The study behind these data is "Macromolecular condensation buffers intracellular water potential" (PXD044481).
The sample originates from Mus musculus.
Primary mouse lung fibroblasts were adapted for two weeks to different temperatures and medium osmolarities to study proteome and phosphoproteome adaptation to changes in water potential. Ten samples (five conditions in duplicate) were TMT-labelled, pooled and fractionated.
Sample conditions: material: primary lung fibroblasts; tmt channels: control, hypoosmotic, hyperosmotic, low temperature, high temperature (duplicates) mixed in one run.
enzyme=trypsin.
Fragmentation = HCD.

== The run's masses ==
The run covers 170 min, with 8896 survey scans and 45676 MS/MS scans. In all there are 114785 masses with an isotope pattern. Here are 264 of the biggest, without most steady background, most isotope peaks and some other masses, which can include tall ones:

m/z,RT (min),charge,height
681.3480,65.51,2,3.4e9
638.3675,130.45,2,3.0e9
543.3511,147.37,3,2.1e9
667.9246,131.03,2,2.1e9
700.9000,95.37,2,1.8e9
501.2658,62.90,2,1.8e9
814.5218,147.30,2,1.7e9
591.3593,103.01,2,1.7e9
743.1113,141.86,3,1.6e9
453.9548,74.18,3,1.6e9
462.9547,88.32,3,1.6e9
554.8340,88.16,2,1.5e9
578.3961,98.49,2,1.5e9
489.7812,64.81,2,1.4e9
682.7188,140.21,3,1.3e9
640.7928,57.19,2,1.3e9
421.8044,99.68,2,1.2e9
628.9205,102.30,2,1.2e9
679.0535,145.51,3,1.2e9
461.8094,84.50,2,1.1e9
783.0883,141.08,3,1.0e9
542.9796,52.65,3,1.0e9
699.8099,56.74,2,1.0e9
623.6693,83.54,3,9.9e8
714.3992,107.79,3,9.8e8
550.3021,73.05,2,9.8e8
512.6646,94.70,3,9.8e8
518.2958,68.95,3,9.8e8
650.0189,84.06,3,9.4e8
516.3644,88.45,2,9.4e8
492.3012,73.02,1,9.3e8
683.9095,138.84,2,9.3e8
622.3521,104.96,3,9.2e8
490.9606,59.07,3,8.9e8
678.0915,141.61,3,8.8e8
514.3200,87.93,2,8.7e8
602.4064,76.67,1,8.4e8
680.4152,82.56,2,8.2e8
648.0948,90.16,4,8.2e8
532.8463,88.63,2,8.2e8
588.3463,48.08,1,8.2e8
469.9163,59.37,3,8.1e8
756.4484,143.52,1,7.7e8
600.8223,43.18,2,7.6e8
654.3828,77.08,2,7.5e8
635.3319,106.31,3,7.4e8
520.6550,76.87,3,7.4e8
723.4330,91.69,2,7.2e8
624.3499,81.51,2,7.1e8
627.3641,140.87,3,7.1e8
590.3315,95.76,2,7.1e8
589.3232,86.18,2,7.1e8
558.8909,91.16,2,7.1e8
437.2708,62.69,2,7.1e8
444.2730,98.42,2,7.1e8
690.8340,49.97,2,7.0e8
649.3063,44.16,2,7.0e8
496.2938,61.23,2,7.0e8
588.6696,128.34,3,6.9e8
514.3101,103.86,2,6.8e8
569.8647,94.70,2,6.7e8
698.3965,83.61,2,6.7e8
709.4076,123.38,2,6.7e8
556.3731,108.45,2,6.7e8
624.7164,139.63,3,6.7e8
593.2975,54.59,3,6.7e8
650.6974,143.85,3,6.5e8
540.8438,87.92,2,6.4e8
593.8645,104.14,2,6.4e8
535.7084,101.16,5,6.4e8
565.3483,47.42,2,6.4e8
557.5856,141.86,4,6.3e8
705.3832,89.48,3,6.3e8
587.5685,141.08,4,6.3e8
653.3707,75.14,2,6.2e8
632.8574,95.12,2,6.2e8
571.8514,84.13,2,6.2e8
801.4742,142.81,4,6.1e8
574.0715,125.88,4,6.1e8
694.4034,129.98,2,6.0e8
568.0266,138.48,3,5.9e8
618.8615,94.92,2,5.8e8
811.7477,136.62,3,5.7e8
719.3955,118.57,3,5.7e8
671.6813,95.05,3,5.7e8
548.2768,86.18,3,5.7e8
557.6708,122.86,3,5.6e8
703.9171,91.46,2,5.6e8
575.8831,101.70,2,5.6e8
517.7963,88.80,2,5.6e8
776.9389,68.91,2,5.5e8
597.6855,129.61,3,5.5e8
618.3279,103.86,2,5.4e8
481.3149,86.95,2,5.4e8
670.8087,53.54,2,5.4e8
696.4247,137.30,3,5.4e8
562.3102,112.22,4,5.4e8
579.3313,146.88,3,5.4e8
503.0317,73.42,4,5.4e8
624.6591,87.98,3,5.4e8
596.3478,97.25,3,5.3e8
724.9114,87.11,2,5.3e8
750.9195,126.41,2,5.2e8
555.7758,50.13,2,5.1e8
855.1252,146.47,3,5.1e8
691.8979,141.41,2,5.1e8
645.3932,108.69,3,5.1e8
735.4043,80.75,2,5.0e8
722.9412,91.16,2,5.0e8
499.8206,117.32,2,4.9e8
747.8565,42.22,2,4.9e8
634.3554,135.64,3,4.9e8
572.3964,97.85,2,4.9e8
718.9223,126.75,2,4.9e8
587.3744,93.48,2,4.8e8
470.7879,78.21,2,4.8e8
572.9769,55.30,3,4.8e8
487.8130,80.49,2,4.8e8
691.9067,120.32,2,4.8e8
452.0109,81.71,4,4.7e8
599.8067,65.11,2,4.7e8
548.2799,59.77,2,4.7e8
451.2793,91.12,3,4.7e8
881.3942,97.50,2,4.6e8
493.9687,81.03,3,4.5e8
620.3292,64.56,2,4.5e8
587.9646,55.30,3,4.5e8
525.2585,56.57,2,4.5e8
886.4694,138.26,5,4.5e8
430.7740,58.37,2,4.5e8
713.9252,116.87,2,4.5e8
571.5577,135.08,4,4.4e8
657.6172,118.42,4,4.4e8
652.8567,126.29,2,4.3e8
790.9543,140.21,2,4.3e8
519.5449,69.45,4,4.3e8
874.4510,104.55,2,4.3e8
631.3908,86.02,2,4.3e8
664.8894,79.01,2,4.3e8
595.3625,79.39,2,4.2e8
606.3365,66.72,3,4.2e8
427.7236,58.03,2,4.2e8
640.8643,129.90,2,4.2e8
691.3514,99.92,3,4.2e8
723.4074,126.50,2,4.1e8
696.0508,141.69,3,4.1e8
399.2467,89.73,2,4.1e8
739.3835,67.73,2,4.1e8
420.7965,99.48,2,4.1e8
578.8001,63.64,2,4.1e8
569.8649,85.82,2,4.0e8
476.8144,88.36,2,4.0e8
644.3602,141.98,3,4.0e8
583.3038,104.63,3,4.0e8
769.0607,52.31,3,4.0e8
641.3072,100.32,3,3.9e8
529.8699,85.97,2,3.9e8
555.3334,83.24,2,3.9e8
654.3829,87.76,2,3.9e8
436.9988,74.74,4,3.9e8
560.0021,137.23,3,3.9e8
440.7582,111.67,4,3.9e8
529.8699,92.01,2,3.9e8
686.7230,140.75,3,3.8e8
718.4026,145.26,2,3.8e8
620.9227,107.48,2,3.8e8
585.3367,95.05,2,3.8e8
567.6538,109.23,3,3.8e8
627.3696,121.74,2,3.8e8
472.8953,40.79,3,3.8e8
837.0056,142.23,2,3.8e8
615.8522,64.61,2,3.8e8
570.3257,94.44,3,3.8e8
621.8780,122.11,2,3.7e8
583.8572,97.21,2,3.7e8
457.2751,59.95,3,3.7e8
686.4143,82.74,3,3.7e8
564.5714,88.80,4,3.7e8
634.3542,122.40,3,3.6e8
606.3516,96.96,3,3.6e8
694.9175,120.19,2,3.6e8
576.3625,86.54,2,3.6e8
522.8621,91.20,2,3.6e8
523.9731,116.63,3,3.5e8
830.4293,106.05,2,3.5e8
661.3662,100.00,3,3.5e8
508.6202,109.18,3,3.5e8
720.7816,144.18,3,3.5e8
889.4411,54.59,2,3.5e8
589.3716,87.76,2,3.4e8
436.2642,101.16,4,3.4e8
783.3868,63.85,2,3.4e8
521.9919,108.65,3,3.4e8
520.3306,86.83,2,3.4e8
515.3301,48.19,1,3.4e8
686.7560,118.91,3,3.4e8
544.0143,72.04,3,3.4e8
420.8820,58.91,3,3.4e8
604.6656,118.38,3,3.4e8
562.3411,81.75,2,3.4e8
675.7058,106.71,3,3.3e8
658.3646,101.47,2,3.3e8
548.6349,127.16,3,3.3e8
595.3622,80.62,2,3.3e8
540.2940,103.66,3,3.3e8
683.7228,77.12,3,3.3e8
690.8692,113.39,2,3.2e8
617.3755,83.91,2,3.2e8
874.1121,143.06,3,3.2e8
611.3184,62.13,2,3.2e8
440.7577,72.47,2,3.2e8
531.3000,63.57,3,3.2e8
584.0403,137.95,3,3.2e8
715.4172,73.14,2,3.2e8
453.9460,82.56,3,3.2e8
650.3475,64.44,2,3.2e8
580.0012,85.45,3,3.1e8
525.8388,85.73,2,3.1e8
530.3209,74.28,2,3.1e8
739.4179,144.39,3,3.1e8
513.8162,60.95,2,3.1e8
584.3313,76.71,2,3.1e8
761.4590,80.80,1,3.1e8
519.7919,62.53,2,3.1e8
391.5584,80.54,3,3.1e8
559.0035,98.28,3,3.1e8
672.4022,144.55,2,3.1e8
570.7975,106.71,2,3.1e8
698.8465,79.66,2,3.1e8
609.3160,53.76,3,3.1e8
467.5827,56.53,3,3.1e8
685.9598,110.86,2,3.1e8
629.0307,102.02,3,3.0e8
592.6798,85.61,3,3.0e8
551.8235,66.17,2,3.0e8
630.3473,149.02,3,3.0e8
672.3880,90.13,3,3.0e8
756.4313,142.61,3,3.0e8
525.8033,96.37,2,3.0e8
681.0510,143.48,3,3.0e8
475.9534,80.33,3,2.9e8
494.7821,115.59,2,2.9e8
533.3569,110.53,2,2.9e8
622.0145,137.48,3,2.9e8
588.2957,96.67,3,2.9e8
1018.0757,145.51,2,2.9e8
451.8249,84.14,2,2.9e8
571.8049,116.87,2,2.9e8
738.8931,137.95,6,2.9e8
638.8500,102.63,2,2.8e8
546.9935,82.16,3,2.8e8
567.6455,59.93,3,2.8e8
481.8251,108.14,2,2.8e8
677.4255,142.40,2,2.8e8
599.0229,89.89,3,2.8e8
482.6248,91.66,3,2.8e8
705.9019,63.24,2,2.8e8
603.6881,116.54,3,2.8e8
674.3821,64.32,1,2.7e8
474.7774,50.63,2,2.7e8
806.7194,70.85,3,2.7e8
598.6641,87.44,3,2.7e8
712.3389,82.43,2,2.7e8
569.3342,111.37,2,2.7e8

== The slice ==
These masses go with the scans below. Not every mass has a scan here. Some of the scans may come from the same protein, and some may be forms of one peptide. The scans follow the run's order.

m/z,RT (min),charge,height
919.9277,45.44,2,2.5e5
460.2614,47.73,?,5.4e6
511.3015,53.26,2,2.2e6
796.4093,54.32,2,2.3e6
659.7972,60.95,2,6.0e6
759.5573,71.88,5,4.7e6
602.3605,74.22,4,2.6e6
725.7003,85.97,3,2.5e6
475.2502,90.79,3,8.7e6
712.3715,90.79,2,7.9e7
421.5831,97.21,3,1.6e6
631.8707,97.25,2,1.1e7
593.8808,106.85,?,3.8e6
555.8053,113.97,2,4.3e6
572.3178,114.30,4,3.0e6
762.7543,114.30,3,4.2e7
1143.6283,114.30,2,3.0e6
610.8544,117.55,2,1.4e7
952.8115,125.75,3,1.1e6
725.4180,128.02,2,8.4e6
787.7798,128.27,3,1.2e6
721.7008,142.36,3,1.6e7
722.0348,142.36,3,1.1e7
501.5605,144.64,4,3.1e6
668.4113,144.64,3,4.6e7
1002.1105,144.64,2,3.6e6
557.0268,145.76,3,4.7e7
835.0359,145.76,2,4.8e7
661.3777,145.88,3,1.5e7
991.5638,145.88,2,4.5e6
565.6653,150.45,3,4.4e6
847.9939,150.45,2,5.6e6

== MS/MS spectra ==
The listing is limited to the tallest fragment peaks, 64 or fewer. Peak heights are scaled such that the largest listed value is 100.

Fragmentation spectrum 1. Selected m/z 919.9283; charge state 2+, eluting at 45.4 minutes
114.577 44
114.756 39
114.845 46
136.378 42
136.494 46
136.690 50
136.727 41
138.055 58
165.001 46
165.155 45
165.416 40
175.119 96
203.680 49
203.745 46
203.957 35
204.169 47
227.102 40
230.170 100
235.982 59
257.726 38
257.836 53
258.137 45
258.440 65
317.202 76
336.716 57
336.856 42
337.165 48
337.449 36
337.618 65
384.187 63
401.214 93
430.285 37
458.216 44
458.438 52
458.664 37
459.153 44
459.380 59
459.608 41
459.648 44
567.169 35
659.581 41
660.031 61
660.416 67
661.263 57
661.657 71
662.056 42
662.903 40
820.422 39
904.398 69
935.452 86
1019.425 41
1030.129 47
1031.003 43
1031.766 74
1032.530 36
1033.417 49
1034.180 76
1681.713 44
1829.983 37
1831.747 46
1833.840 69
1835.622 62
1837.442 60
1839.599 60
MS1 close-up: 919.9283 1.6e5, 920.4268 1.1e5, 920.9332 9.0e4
Assignments: y1 = 175.119, whole tag = 230.170, b1 = 317.202, y3-17 = 384.187, y3 = 401.214, b2 = 430.285, b6 = 820.422, y8 = 904.398, b7 = 935.452, y9 = 1019.425
Peptide call: [TMT6plex]-SLTSSDDAESSEPER
How sure: 90%

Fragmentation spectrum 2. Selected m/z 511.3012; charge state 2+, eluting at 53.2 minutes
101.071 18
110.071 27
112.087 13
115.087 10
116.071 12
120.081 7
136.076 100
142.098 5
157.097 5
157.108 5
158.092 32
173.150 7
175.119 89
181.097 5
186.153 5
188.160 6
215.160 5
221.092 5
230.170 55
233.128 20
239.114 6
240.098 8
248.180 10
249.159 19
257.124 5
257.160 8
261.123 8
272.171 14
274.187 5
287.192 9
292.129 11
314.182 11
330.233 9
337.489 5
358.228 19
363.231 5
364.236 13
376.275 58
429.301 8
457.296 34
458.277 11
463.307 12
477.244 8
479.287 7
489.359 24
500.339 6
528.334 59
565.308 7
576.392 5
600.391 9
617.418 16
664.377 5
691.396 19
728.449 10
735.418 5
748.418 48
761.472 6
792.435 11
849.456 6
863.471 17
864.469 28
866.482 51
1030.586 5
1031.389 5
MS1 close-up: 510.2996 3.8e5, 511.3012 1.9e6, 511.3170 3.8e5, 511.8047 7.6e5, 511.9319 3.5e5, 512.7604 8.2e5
Assignments: imm(R-17) = 112.087, imm(Y) = 136.076, internal GV = 157.097, y1-18 = 157.108, y1-17 = 158.092, y1 = 175.119, internal YG = 221.092, whole tag = 230.170, y2-17 = 257.160, y2 = 274.187, b1 = 287.192, internal AYG = 292.129, y3-17 = 314.182, a2 = 330.233, b2 = 358.228, a3 = 429.301, b3 = 457.296, y4-17 = 477.244, a4 = 500.339, b4 = 528.334, y5 = 565.308, y6 = 664.377, b5 = 691.396, y7 = 735.418, b6 = 748.418
Peptide call: [TMT6plex]-GAVAYGVR
How sure: 99%

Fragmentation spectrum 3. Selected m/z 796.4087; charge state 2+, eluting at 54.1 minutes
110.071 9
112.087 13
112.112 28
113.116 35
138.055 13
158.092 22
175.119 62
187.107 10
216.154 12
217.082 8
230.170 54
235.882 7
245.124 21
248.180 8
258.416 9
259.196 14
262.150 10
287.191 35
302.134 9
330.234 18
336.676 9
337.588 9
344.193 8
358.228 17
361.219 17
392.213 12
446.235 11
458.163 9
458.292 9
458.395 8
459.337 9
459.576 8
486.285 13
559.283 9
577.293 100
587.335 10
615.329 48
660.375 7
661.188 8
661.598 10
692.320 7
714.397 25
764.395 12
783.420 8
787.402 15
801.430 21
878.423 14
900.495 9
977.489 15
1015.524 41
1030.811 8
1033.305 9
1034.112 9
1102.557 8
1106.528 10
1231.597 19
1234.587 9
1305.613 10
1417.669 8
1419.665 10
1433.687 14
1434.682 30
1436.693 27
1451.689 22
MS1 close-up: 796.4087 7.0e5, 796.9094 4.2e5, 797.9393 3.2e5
Assignments: imm(R-17) = 112.087, y1-17 = 158.092, y1 = 175.119, internal VS = 187.107, internal SE = 217.082, whole tag = 230.170, y2-17 = 245.124, a1 = 259.196, y2 = 262.150, b1 = 287.191, internal SVD = 302.134, a2 = 330.234, y3-17 = 344.193, b2 = 358.228, y3 = 361.219, a3 = 458.292, b3 = 486.285, y5-18 = 559.283, y5 = 577.293, a4 = 587.335, b4 = 615.329, y6 = 692.320, b5 = 714.397, b6-18 = 783.420, precursor-18^2 = 787.402, b6 = 801.430, y8 = 878.423, b7 = 900.495, y9 = 977.489, b8 = 1015.524, b9 = 1102.557, y10 = 1106.528, b10 = 1231.597, y11 = 1234.587
Peptide call: [TMT6plex]-GAQEVSVDSEVSR
How sure: 99%

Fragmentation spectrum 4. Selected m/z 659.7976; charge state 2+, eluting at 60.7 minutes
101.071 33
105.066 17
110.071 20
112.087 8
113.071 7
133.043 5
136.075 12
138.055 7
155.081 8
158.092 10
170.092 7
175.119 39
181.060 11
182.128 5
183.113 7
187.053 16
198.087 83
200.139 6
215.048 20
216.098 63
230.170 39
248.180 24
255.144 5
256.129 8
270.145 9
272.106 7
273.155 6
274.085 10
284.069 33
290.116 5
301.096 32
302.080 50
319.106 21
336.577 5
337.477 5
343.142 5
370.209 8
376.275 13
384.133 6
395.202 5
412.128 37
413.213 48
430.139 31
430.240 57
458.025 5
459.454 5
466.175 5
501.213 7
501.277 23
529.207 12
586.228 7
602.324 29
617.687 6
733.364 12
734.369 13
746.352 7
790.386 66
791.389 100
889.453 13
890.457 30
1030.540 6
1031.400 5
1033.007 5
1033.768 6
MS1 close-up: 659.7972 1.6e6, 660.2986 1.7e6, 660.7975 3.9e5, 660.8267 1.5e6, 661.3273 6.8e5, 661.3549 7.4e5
Assignments: none made
Peptide call: none found

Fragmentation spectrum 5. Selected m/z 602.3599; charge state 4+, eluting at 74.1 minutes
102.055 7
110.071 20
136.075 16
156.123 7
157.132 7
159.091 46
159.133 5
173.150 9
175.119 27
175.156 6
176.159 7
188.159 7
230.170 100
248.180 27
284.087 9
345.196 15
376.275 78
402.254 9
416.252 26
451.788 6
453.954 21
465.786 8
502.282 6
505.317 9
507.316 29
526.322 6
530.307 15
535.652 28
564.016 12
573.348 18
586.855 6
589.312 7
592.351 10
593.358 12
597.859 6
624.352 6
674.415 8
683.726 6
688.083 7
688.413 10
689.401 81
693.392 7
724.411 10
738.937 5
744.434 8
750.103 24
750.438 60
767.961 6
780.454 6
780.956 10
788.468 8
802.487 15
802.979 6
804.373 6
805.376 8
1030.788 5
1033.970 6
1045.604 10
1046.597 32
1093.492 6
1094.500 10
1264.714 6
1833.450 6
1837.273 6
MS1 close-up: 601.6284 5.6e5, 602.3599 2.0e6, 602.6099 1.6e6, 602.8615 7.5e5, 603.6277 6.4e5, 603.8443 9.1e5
Assignments: imm(E) = 102.055, whole tag = 230.170, b1 = 345.196, y1 = 376.275, b3^2 = 416.252, b4^2 = 465.786, y2 = 505.317, b5^2 = 530.307, b8^3 = 535.652, b9^3 = 573.348, y3 = 592.351, precursor-18^4 = 597.859, b7^2 = 624.352, y8^2 = 674.415, y12^3 = 688.083, y12^3 13C = 688.413, y4 = 689.401, y9^2 = 738.937, y10^2 = 788.468, y5 = 802.487, b8^2 = 802.979
Peptide call: [TMT6plex]-DK[TMT6plex]EVESTK[TMT6plex]LPSEK[TMT6plex]
How sure: 99%

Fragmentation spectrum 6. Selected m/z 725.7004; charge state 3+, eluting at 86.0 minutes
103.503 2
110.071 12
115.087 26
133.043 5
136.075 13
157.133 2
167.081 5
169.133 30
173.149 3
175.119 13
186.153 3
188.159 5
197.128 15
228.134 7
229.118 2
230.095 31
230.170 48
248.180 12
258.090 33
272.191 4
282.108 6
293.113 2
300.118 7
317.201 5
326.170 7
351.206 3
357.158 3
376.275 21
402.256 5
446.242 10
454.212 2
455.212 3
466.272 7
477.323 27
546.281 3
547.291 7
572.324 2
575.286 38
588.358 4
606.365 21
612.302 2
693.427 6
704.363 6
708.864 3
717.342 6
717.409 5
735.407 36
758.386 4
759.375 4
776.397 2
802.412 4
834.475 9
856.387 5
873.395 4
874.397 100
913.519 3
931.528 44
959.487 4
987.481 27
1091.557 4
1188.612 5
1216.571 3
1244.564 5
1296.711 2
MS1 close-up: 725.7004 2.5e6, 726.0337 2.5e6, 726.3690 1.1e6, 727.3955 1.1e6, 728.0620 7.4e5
Assignments: imm(C(cam)) = 133.043, internal PV-28 = 169.133, internal PV = 197.128, internal DL = 229.118, internal PC[Carbamidomethyl]-28 = 230.095, whole tag = 230.170, internal PC[Carbamidomethyl] = 258.090, internal PSD-18 = 282.108, internal PSD = 300.118, b1 = 317.201, internal DLP = 326.170, internal C[Carbamidomethyl]PV = 357.158, y1 = 376.275, b2 = 446.242, internal PC[Carbamidomethyl]PV = 454.212, internal PVEE = 455.212, y6^2 = 466.272, y2 = 477.323, y7^2 = 546.281, a3 = 547.291, b3 = 575.286, y3-18 = 588.358, y3 = 606.365, y10^2 = 708.864, y4 = 735.407, b5 = 759.375, y5 = 834.475, b6-18 = 856.387, b6 = 874.397, y6-18 = 913.519, y6 = 931.528, a7 = 959.487, b7 = 987.481, y7 = 1091.557, y8 = 1188.612, a9 = 1216.571, b9 = 1244.564
Peptide call: [TMT6plex]-SEEPSDLPC[Carbamidomethyl]PVEETK[TMT6plex]
How sure: 99%

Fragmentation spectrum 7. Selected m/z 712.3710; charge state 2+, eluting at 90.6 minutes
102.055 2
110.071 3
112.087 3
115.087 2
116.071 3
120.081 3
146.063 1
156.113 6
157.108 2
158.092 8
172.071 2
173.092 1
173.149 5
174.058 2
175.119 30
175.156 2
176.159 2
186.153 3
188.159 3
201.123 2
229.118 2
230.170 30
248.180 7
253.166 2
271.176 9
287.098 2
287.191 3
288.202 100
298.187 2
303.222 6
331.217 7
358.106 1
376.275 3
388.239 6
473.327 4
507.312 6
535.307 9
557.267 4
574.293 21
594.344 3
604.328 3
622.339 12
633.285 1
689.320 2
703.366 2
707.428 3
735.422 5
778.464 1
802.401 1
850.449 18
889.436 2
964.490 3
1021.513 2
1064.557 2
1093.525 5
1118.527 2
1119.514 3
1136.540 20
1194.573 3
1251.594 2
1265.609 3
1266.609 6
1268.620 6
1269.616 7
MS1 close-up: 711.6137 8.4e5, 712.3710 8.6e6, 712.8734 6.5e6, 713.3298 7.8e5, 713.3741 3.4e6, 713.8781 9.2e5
Assignments: imm(R-17) = 112.087, imm(F) = 120.081, y1-18 = 157.108, y1-17 = 158.092, internal NG = 172.071, y1 = 175.119, internal SL = 201.123, internal LD = 229.118, whole tag = 230.170, y2-17 = 271.176, internal DNG = 287.098, y2 = 288.202, a1 = 303.222, b1 = 331.217, b2 = 388.239, a3 = 507.312, b3 = 535.307, y5-17 = 557.267, y5 = 574.293, a4 = 594.344, b4-18 = 604.328, b4 = 622.339, y6 = 689.320, precursor-18^2 = 703.366, a5 = 707.428, b5 = 735.422, y7 = 802.401, b6 = 850.449, y8 = 889.436, b7 = 964.490, b8 = 1021.513, y10 = 1093.525, b9-18 = 1118.527, b9-17 = 1119.514, b9 = 1136.540
Peptide call: [TMT6plex]-TGFSLDNGDLR
How sure: 99%

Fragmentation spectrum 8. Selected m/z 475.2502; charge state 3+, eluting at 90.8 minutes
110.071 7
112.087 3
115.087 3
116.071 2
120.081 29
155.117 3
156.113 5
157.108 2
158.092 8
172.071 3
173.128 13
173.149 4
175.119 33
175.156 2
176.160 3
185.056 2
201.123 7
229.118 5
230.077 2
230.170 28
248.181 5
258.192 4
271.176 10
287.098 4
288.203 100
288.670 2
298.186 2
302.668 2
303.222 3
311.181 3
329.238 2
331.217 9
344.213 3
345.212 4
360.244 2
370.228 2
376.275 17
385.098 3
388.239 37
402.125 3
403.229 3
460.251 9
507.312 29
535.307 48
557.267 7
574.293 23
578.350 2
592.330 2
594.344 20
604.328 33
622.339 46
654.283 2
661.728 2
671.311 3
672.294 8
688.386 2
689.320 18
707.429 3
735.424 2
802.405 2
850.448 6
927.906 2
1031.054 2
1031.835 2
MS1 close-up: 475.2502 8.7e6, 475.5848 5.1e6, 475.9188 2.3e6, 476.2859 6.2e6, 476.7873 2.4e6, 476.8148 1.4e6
The same neutral mass as scan 7, at another charge and at about the same time. Shared peaks include scan 7's b4, b5, b6, y1, y2, y5, y6 and y7.
Assignments: imm(R-17) = 112.087, imm(F) = 120.081, y1-18 = 157.108, y1-17 = 158.092, internal NG = 172.071, internal SL-28 = 173.128, y1 = 175.119, internal SL = 201.123, internal LD = 229.118, internal DN = 230.077, whole tag = 230.170, y2-17 = 271.176, internal DNG = 287.098, y2 = 288.203, a1 = 303.222, b1 = 331.217, a2 = 360.244, b2-18 = 370.228, b2 = 388.239, internal DNGD = 402.125, y3 = 403.229, y4 = 460.251, a3 = 507.312, b3 = 535.307, y5-17 = 557.267, y5 = 574.293, a4 = 594.344, b4-18 = 604.328, b4 = 622.339, y6-18 = 671.311, y6-17 = 672.294, y6 = 689.320, a5 = 707.429, b5 = 735.424, y7 = 802.405, b6 = 850.448
Peptide call: [TMT6plex]-TGFSLDNGDLR
How sure: 99%

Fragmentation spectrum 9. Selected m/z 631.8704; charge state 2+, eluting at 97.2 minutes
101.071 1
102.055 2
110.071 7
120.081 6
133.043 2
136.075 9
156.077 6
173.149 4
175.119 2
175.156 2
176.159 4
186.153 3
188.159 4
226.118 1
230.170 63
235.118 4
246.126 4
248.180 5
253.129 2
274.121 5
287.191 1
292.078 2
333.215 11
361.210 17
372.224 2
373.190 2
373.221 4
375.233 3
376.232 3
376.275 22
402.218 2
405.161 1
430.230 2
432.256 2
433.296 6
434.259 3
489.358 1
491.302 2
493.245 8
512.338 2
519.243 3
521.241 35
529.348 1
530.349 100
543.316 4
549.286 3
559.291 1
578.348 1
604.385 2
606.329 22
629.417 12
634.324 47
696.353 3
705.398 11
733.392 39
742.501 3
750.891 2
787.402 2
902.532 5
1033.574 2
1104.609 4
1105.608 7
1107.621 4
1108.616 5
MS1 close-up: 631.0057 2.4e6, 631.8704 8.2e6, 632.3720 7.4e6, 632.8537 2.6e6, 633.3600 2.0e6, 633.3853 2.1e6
Assignments: imm(C(cam)) = 133.043, whole tag = 230.170, internal C[Carbamidomethyl]L-28 = 246.126, internal C[Carbamidomethyl]L = 274.121, a1 = 333.215, b1 = 361.210, internal C[Carbamidomethyl]LV = 373.190, y1 = 376.275, y2 = 433.296, a2 = 493.245, y3-18 = 512.338, b2 = 521.241, y3 = 530.349, a3 = 606.329, y4 = 629.417, b3 = 634.324, a4 = 705.398, b4 = 733.392, y5 = 742.501, y6 = 902.532
Peptide call: [TMT6plex]-MC[Carbamidomethyl]LVPGK[TMT6plex]
How sure: 99%

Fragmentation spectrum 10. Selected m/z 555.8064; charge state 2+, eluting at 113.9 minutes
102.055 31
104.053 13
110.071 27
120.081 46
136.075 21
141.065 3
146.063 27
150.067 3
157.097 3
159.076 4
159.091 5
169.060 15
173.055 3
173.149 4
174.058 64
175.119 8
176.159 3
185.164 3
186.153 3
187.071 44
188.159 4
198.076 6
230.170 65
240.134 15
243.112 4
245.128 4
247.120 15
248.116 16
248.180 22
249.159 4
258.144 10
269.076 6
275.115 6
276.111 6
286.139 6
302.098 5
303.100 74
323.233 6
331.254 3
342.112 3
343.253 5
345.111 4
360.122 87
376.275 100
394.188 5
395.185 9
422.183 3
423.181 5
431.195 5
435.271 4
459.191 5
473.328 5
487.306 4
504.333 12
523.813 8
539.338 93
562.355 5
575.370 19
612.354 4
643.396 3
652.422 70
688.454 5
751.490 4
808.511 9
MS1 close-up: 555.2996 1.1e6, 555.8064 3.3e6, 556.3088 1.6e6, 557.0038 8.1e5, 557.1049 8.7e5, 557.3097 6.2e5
Assignments: imm(E) = 102.055, imm(M) = 104.053, imm(Y) = 136.075, a1 = 146.063, internal GV = 157.097, internal EG-28 = 159.076, internal EG-18 = 169.060, b1 = 174.058, internal EG = 187.071, whole tag = 230.170, internal EGV = 286.139, b2 = 303.100, b3-18 = 342.112, b3 = 360.122, y1 = 376.275, a4 = 431.195, b4 = 459.191, y2 = 539.338, y3 = 652.422, y4 = 751.490, y5 = 808.511
Peptide call: [Acetyl]-MEGVLYK[TMT6plex]
How sure: 99%

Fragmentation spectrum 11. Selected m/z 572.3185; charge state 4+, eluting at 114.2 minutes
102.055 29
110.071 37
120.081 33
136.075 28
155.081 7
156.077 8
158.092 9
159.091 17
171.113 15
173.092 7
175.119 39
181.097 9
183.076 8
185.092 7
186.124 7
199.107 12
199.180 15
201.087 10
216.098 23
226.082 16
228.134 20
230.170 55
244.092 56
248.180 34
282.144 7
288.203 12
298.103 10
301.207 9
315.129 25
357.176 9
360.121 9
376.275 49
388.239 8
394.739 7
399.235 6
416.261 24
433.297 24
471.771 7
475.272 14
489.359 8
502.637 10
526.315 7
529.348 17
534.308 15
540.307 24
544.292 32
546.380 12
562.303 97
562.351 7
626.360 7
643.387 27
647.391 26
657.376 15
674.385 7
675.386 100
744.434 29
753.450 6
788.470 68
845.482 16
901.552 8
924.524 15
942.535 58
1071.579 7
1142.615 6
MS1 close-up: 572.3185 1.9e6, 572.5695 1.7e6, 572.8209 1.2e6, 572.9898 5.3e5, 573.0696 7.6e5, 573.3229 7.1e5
Assignments: imm(E) = 102.055, y1-17 = 158.092, internal PT-28 = 171.113, internal EA-28 = 173.092, y1 = 175.119, internal PT-18 = 181.097, internal EA-18 = 183.076, internal PT = 199.107, internal EA = 201.087, internal TN = 216.098, internal NE-18 = 226.082, internal IN = 228.134, whole tag = 230.170, internal NE = 244.092, y2 = 288.203, b1 = 301.207, internal NEA = 315.129, internal INE = 357.176, b2 = 388.239, y3-17 = 399.235, y3 = 416.261, y8^2 = 471.771, b3 = 475.272, y4 = 529.348, a4 = 534.308, b4-18 = 544.292, b4 = 562.303, y5-17 = 626.360, y5 = 643.387, a5 = 647.391, b5-18 = 657.376, b5 = 675.386, y6 = 744.434, b6 = 788.470, y7 = 845.482, b7 = 901.552, y8-18 = 924.524, y8 = 942.535, y9 = 1071.579, y10 = 1142.615
Peptide call: [TMT6plex]-ASSSILINEAEPTTNIQIR
How sure: 99%

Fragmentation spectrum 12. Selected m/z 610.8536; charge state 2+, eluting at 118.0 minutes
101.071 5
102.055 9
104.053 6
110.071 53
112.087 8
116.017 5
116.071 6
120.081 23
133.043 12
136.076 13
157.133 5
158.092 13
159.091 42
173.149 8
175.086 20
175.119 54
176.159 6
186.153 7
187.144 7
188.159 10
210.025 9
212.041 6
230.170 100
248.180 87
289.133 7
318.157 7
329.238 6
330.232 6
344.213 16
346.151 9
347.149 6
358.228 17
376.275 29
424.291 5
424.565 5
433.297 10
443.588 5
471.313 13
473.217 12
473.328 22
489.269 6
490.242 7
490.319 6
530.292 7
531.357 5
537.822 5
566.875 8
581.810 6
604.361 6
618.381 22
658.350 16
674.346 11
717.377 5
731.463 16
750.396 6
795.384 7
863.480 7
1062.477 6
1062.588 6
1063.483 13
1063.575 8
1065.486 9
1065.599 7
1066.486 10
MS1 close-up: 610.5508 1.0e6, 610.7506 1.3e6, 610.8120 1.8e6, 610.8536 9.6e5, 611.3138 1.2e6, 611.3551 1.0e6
Assignments: imm(Q) = 101.071, imm(M) = 104.053, imm(R-17) = 112.087, imm(F) = 120.081, y1-17 = 158.092, y1 = 175.119, whole tag = 230.170, y2-17 = 289.133, a1 = 330.232, b1 = 358.228, b2 = 471.313, y4-17 = 473.217, y4 = 490.242, b3 = 618.381, b4 = 731.463, y6 = 750.396, y7 = 863.480
Peptide call: [TMT6plex]-QLFLPSMR
How sure: 99%

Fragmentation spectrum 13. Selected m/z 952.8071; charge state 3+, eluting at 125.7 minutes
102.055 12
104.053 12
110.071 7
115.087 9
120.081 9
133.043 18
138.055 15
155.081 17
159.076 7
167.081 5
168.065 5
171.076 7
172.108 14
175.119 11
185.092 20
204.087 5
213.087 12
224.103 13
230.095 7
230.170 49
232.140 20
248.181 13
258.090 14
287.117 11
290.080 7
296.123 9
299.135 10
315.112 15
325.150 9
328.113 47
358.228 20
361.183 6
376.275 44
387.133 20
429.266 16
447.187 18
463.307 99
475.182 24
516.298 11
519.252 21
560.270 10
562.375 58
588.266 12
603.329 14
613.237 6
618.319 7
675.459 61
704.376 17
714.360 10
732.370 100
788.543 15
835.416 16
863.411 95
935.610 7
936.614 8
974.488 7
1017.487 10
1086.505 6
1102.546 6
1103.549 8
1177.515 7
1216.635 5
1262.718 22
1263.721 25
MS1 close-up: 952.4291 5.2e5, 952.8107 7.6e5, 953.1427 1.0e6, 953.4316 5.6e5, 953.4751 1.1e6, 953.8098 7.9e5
Assignments: imm(E) = 102.055, imm(M) = 104.053, imm(F) = 120.081, imm(C(cam)) = 133.043, internal PG = 155.081, internal AS = 159.076, internal PD-28 = 185.092, internal PD = 213.087, whole tag = 230.170, internal PGC[Carbamidomethyl] = 315.112, internal PDD = 328.113, b1 = 358.228, y1 = 376.275, b2 = 429.266, y2 = 463.307, internal PDDF = 475.182, b3 = 516.298, y3 = 562.375, internal PDDFI = 588.266, b4 = 603.329, y4 = 675.459, a5 = 704.376, b5-18 = 714.360, b5 = 732.370, y5 = 788.543, a6 = 835.416, b6 = 863.411, y6 = 935.610, y6 13C = 936.614, b8 = 1017.487, b9 = 1177.515, y9 = 1262.718, y9 13C = 1263.721
Peptide call: [TMT6plex]-QASSEMPGC[Carbamidomethyl]TGGTTPDDFILVSK[TMT6plex]
How sure: 99%

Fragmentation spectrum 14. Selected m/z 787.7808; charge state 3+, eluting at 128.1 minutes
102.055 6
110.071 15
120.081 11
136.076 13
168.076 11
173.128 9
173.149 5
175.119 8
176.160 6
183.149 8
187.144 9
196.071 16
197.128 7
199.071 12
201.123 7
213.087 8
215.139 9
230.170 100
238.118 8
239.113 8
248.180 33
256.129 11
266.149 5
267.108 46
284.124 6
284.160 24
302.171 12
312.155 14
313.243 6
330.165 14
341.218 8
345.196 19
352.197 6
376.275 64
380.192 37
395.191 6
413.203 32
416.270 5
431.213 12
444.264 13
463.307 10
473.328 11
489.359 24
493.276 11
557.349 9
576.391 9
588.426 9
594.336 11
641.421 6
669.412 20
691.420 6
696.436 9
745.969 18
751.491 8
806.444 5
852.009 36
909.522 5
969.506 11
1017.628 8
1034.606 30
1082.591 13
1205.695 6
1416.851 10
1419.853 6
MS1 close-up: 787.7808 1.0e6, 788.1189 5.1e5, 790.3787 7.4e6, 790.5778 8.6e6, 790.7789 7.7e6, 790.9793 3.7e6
Assignments: a1 = 102.055, imm(Y) = 136.076, b2-18 = 199.071, whole tag = 230.170, internal PGE = 284.124, a3 = 302.171, b3-18 = 312.155, b3 = 330.165, y1 = 376.275, b4-18 = 413.203, b4 = 431.213, y2 = 489.359, y3 = 588.426, internal PDVK[TMT6plex] = 669.412, y8^2 = 696.436, y9^2 = 745.969, y4 = 751.491, y11^2 = 852.009, y12^2 = 909.522, y7 = 1034.606
Peptide call: [Acetyl]-SSITIDPDVK[TMT6plex]PGEYVIK[TMT6plex]
How sure: 99%

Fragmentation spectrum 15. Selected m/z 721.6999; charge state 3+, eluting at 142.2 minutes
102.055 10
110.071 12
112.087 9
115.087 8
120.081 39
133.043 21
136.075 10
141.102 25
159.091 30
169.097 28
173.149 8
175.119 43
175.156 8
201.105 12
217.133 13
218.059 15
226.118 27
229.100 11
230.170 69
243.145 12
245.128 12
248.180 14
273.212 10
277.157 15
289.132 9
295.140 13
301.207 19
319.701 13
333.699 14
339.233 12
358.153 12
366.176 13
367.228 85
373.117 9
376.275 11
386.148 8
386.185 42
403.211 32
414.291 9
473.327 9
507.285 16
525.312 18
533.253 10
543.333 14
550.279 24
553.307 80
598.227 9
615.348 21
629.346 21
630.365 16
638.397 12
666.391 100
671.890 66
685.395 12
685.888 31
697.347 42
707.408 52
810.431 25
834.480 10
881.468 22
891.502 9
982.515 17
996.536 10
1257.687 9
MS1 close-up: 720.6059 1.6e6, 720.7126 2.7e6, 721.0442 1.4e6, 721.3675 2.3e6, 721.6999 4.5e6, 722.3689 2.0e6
Assignments: imm(E) = 102.055, imm(H) = 110.071, imm(R-17) = 112.087, imm(F) = 120.081, imm(C(cam)) = 133.043, internal PA-28 = 141.102, imm(W) = 159.091, internal PA = 169.097, y1 = 175.119, internal PM-28 = 201.105, internal FP-28 = 217.133, internal GC[Carbamidomethyl] = 218.059, internal PAG = 226.118, internal PM = 229.100, whole tag = 230.170, internal FP = 245.128, b2^2 = 277.157, y2-17 = 289.132, b3^2 = 333.699, a1 = 339.233, b1 = 367.228, internal PAGC[Carbamidomethyl] = 386.148, y3-17 = 386.185, y3 = 403.211, a2 = 525.312, y4-17 = 533.253, y4 = 550.279, b2 = 553.307, a3 = 638.397, b3 = 666.391, y5 = 697.347, y6 = 810.431, b5 = 834.480, y7 = 881.468, b6 = 891.502, y8 = 982.515
Peptide call: [TMT6plex]-HWLPAGC[Carbamidomethyl]ETAIFFPMR as its M+1 isotope
How sure: 99%

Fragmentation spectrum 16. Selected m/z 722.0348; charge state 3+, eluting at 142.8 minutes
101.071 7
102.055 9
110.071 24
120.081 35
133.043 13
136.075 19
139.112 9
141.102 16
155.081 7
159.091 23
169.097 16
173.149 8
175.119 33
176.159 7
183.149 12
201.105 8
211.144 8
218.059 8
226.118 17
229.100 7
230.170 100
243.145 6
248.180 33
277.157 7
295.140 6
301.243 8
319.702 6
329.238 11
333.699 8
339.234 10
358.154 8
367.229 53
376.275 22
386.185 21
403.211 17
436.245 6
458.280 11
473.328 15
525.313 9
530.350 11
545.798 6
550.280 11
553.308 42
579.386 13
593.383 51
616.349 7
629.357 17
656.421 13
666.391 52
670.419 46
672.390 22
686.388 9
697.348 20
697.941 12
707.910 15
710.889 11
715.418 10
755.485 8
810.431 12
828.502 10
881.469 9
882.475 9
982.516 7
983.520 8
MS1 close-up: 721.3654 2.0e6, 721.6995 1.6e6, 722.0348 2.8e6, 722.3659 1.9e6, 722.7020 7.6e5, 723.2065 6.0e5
Assignments: imm(E) = 102.055, imm(H) = 110.071, imm(F) = 120.081, imm(C(cam)) = 133.043, imm(W) = 159.091, y1 = 175.119, internal PAG = 226.118, whole tag = 230.170, b2^2 = 277.157, b3^2 = 333.699, a1 = 339.234, b1 = 367.229, y3-17 = 386.185, y3 = 403.211, a2 = 525.313, y4 = 550.280, b2 = 553.308, b3 = 666.391, y5 = 697.348, y6 = 810.431, y7 = 881.469, y7 13C = 882.475, y8 = 982.516, y8 13C = 983.520
Peptide call: [TMT6plex]-HWLPAGC[Carbamidomethyl]ETAIFFPMR as its M+2 isotope
How sure: 99%

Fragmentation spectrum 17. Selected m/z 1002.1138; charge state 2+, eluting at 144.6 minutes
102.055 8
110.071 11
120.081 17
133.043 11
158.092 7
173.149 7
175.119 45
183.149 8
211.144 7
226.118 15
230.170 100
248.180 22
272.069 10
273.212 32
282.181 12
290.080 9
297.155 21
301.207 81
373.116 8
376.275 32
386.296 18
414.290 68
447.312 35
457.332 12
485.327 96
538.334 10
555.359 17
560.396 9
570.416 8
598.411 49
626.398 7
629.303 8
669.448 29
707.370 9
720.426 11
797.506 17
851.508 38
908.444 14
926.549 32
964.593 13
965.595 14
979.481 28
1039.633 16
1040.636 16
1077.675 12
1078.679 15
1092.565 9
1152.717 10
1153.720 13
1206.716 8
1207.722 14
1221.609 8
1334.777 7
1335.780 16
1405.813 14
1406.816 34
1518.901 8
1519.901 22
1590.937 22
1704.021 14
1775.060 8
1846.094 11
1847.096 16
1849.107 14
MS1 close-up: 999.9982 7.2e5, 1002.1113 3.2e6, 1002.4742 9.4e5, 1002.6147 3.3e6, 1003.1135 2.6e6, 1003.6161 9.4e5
Assignments: imm(E) = 102.055, y1-17 = 158.092, y1 = 175.119, internal LP-28 = 183.149, internal LP = 211.144, internal PQ = 226.118, whole tag = 230.170, a1 = 273.212, internal API = 282.181, internal PQA = 297.155, b1 = 301.207, a2 = 386.296, b2 = 414.290, a3 = 457.332, b3 = 485.327, y5-17 = 538.334, y5 = 555.359, a4 = 570.416, b4 = 598.411, y6 = 626.398, b5 = 669.448, b6 = 797.506, y8 = 851.508, b7 = 926.549, y9 = 964.593, y9 13C = 965.595, b8 = 1039.633, b8 13C = 1040.636, y10 = 1077.675, y10 13C = 1078.679, b9 = 1152.717, b9 13C = 1153.720, y11 = 1206.716, y12 = 1334.777, y13 = 1405.813, y14 = 1518.901
Peptide call: [TMT6plex]-ALALAQEILPQAPIAVR
How sure: 99%

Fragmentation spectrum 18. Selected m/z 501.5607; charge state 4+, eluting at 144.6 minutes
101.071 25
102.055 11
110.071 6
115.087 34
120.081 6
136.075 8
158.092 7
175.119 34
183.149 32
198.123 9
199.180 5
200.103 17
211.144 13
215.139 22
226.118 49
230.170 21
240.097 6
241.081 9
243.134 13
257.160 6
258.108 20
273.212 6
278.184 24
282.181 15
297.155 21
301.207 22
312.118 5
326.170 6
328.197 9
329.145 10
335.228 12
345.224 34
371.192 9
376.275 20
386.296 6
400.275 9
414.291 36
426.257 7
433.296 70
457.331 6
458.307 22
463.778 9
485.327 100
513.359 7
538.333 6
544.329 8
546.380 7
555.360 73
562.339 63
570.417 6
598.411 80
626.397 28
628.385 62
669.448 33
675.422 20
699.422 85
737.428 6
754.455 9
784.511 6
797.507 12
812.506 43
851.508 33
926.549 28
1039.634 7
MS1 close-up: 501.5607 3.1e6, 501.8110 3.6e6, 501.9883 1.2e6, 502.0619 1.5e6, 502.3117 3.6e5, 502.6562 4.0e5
The same neutral mass as scan 17, at another charge and at about the same time. Recurring here: scan 17's b5, b6, b7, b8, y1, y5, y6 and y8.
Assignments: imm(Q) = 101.071, imm(E) = 102.055, y1-17 = 158.092, y1 = 175.119, internal LP-28 = 183.149, internal PQ-28 = 198.123, internal AQ = 200.103, internal LP = 211.144, internal EI-28 = 215.139, internal PQ = 226.118, whole tag = 230.170, internal QE-18 = 240.097, internal EI = 243.134, y2-17 = 257.160, internal QE = 258.108, a1 = 273.212, y5^2 = 278.184, internal API = 282.181, internal PQA = 297.155, b1 = 301.207, y3-17 = 328.197, internal AQE = 329.145, y3 = 345.224, internal QEI = 371.192, a2 = 386.296, b2 = 414.291, y8^2 = 426.257, a3 = 457.331, y4 = 458.307, b3 = 485.327, y5-17 = 538.333, y5 = 555.360, a4 = 570.417, b4 = 598.411, y6 = 626.397, b5 = 669.448, y7-17 = 737.428, y7 = 754.455, b6 = 797.507, y8 = 851.508, b7 = 926.549, b8 = 1039.634
Peptide call: [TMT6plex]-ALALAQEILPQAPIAVR
How sure: 99%

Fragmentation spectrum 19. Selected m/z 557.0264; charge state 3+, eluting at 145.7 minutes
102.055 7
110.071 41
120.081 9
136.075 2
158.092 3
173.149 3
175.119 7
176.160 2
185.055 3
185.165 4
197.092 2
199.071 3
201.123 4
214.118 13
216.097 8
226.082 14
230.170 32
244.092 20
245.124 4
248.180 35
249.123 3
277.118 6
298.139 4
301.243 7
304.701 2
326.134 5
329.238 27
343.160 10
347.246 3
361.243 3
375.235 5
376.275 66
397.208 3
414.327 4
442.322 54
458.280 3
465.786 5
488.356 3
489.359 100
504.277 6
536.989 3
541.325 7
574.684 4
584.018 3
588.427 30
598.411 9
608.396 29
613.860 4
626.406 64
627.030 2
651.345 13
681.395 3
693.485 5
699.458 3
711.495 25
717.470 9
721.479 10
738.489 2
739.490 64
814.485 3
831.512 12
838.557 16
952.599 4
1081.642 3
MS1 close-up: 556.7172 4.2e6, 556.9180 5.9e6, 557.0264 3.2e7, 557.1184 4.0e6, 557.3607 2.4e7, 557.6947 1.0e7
Assignments: imm(E) = 102.055, internal SI = 201.123, internal VN = 214.118, internal NE-28 = 216.097, internal NE-18 = 226.082, whole tag = 230.170, internal NE = 244.092, a1 = 301.243, b1 = 329.238, internal VNE = 343.160, y1 = 376.275, a2 = 414.327, b2 = 442.322, y2 = 489.359, y3 = 588.427, a4 = 598.411, b4-18 = 608.396, b4 = 626.406, y4-18 = 699.458, a5 = 711.495, y4 = 717.470, b5-18 = 721.479, b5 = 739.490, y5-17 = 814.485, y5 = 831.512, b6 = 838.557, b7 = 952.599, b8 = 1081.642
Peptide call: [TMT6plex]-VLPSIVNEVLK[TMT6plex]
How sure: 99%

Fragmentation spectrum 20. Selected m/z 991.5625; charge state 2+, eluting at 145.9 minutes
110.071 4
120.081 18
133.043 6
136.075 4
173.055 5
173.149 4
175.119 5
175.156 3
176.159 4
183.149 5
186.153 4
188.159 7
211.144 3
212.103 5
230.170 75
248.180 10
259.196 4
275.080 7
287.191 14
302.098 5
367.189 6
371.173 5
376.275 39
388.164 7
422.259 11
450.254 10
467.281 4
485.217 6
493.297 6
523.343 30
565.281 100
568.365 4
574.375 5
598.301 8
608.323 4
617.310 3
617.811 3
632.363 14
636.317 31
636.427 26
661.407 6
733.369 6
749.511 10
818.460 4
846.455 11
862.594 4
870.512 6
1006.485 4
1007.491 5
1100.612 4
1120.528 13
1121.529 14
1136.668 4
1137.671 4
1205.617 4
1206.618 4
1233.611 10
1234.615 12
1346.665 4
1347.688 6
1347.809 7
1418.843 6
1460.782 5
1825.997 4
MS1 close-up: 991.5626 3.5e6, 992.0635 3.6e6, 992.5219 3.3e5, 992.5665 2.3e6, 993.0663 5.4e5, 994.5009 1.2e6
Assignments: imm(F) = 120.081, imm(C(cam)) = 133.043, imm(Y) = 136.075, internal PL-28 = 183.149, internal PL = 211.144, whole tag = 230.170, a1 = 259.196, internal C[Carbamidomethyl]N = 275.080, b1 = 287.191, internal PLC[Carbamidomethyl] = 371.173, y1 = 376.275, internal LC[Carbamidomethyl]N = 388.164, a2 = 422.259, b2 = 450.254, internal PLC[Carbamidomethyl]N = 485.217, y2 = 523.343, b3 = 565.281, internal PLC[Carbamidomethyl]NL = 598.301, a4 = 608.323, b4 = 636.317, y3 = 636.427, b5 = 733.369, y4 = 749.511, a6 = 818.460, b6 = 846.455, y5 = 862.594, b7 = 1006.485, b7 13C = 1007.491, b8 = 1120.528, b8 13C = 1121.529, y7 = 1136.668, y7 13C = 1137.671, a9 = 1205.617, a9 13C = 1206.618, b9 = 1233.611, b9 13C = 1234.615
Peptide call: [TMT6plex]-GYDAPLC[Carbamidomethyl]NLILFK[TMT6plex]
How sure: 99%

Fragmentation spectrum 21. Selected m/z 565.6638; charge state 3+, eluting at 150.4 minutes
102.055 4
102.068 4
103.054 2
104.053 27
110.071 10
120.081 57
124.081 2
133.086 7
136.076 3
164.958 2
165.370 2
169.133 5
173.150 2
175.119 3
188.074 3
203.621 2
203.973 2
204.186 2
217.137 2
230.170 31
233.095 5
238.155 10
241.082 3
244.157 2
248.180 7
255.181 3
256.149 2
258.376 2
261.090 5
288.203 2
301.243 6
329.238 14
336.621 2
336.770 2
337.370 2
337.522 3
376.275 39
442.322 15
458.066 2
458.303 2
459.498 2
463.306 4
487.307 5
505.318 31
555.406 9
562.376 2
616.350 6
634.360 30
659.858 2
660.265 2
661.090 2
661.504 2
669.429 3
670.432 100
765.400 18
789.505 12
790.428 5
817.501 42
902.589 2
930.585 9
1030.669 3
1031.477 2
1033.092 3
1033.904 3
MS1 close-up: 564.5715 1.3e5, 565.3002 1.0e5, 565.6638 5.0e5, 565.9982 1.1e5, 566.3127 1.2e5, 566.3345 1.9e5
Assignments: imm(E) = 102.055, imm(M) = 104.053, imm(F) = 120.081, whole tag = 230.170, internal ME-28 = 233.095, y2-18^2 = 244.157, internal ME = 261.090, a1 = 301.243, b1 = 329.238, y1 = 376.275, b2 = 442.322, y2-18 = 487.307, y2 = 505.318, b3 = 555.406, y3-18 = 616.350, y3 = 634.360, b4 = 670.432, y4 = 765.400, a5 = 789.505, b5 = 817.501, a6 = 902.589, b6 = 930.585
Peptide call: [TMT6plex]-VLLDFLMEEK[TMT6plex]
How sure: 99%

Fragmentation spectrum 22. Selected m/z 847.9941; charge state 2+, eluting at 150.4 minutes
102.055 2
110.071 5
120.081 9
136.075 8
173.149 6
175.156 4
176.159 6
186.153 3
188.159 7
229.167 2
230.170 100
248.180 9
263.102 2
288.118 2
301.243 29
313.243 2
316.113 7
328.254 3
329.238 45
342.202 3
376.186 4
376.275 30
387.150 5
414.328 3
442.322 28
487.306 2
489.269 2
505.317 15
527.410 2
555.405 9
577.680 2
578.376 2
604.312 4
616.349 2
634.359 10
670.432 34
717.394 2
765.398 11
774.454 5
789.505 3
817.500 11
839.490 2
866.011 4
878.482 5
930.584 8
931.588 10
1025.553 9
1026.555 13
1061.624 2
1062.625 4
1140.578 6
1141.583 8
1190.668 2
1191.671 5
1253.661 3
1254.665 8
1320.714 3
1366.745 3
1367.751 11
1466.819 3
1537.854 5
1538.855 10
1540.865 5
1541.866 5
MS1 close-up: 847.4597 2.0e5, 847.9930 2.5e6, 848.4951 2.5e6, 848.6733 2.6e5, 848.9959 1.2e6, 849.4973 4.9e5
The same neutral mass as scan 21, at another charge and at about the same time. The peaks in common include that scan's b3, b4, b5, b6, y1, y2, y3 and y4.
Assignments: imm(E) = 102.055, imm(F) = 120.081, whole tag = 230.170, internal DF = 263.102, a1 = 301.243, b1 = 329.238, internal LLD = 342.202, internal LDF = 376.186, y1 = 376.275, a2 = 414.328, b2 = 442.322, y2-18 = 487.306, internal LLDF = 489.269, y2 = 505.317, a3 = 527.410, b3 = 555.405, y3-18 = 616.349, y3 = 634.359, b4 = 670.432, y4 = 765.398, a5 = 789.505, b5 = 817.500, y5 = 878.482, b6 = 930.584, y6 = 1025.553, b7 = 1061.624, y7 = 1140.578, b8 = 1190.668, y8 = 1253.661, y9 = 1366.745
Peptide call: [TMT6plex]-VLLDFLMEEK[TMT6plex]
How sure: 99%

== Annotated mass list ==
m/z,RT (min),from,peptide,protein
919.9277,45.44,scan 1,[TMT6plex]-SLTSSDDAESSEPER,Bod1l
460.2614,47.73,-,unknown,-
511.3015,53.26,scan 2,[TMT6plex]-GAVAYGVR,Phb2
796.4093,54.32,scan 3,[TMT6plex]-GAQEVSVDSEVSR,Bod1l
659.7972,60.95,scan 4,unknown,-
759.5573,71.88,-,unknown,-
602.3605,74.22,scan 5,[TMT6plex]-DK[TMT6plex]EVESTK[TMT6plex]LPSEK[TMT6plex],Bod1l
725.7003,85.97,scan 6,[TMT6plex]-SEEPSDLPC[Carbamidomethyl]PVEETK[TMT6plex],Bod1l
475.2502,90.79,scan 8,[TMT6plex]-TGFSLDNGDLR,Nsfl1c
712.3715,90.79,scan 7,[TMT6plex]-TGFSLDNGDLR,Nsfl1c
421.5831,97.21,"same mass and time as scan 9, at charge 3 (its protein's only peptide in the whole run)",[TMT6plex]-MC[Carbamidomethyl]LVPGK[TMT6plex],Trappc11 (rests on one peptide)
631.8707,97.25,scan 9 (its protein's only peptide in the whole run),[TMT6plex]-MC[Carbamidomethyl]LVPGK[TMT6plex],Trappc11 (rests on one peptide)
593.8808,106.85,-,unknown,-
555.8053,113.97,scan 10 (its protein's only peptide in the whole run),[Acetyl]-MEGVLYK[TMT6plex],Plekha3 (or a close relative) (rests on one peptide)
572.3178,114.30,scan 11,[TMT6plex]-ASSSILINEAEPTTNIQIR,Nsfl1c
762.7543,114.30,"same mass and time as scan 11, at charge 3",[TMT6plex]-ASSSILINEAEPTTNIQIR,Nsfl1c
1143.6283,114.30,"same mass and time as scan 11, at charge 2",[TMT6plex]-ASSSILINEAEPTTNIQIR,Nsfl1c
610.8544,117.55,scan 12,[TMT6plex]-QLFLPSMR,Rabif
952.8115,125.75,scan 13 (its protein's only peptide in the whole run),[TMT6plex]-QASSEMPGC[Carbamidomethyl]TGGTTPDDFILVSK[TMT6plex],Tbc1d5 (rests on one peptide)
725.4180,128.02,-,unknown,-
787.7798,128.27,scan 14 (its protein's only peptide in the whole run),[Acetyl]-SSITIDPDVK[TMT6plex]PGEYVIK[TMT6plex],Fryl (rests on one peptide)
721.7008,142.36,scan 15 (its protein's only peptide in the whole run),[TMT6plex]-HWLPAGC[Carbamidomethyl]ETAIFFPMR as its M+1 isotope,Ptx3 (rests on one peptide)
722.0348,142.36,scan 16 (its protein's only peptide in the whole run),[TMT6plex]-HWLPAGC[Carbamidomethyl]ETAIFFPMR as its M+2 isotope,Ptx3 (rests on one peptide)
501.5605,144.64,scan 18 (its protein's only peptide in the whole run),[TMT6plex]-ALALAQEILPQAPIAVR,Echdc2 (rests on one peptide)
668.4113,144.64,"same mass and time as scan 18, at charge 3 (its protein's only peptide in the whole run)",[TMT6plex]-ALALAQEILPQAPIAVR,Echdc2 (rests on one peptide)
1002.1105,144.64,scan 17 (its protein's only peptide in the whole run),[TMT6plex]-ALALAQEILPQAPIAVR,Echdc2 (rests on one peptide)
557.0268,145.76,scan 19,[TMT6plex]-VLPSIVNEVLK[TMT6plex],Phb2
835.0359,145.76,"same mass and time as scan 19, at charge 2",[TMT6plex]-VLPSIVNEVLK[TMT6plex],Phb2
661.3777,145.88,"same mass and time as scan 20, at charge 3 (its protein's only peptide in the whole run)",[TMT6plex]-GYDAPLC[Carbamidomethyl]NLILFK[TMT6plex],Acsl4 (rests on one peptide)
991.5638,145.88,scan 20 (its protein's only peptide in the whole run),[TMT6plex]-GYDAPLC[Carbamidomethyl]NLILFK[TMT6plex],Acsl4 (rests on one peptide)
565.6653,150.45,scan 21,[TMT6plex]-VLLDFLMEEK[TMT6plex],Tubgcp2
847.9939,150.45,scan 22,[TMT6plex]-VLLDFLMEEK[TMT6plex],Tubgcp2

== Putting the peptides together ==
- Scans 1, 3, 5 and 6: 4 peptides of Biorientation of chromosomes in cell division protein 1-like 1 (Bod1l, E9Q6J5). These scans cover residues 275-289, 364-376, 1222-1234 and 2888-2902 of its 3032 residues.
- Scans 2 and 19: 2 peptides of Prohibitin-2 (Phb2, O35129). These scans cover residues 30-37 and 132-142 of its 299 residues.
- Scans 7, 8 and 11: 2 peptides of NSFL1 cofactor p47 (Nsfl1c, Q9CZ44). These scans cover residues 189-199 and 283-301 of its 370 residues.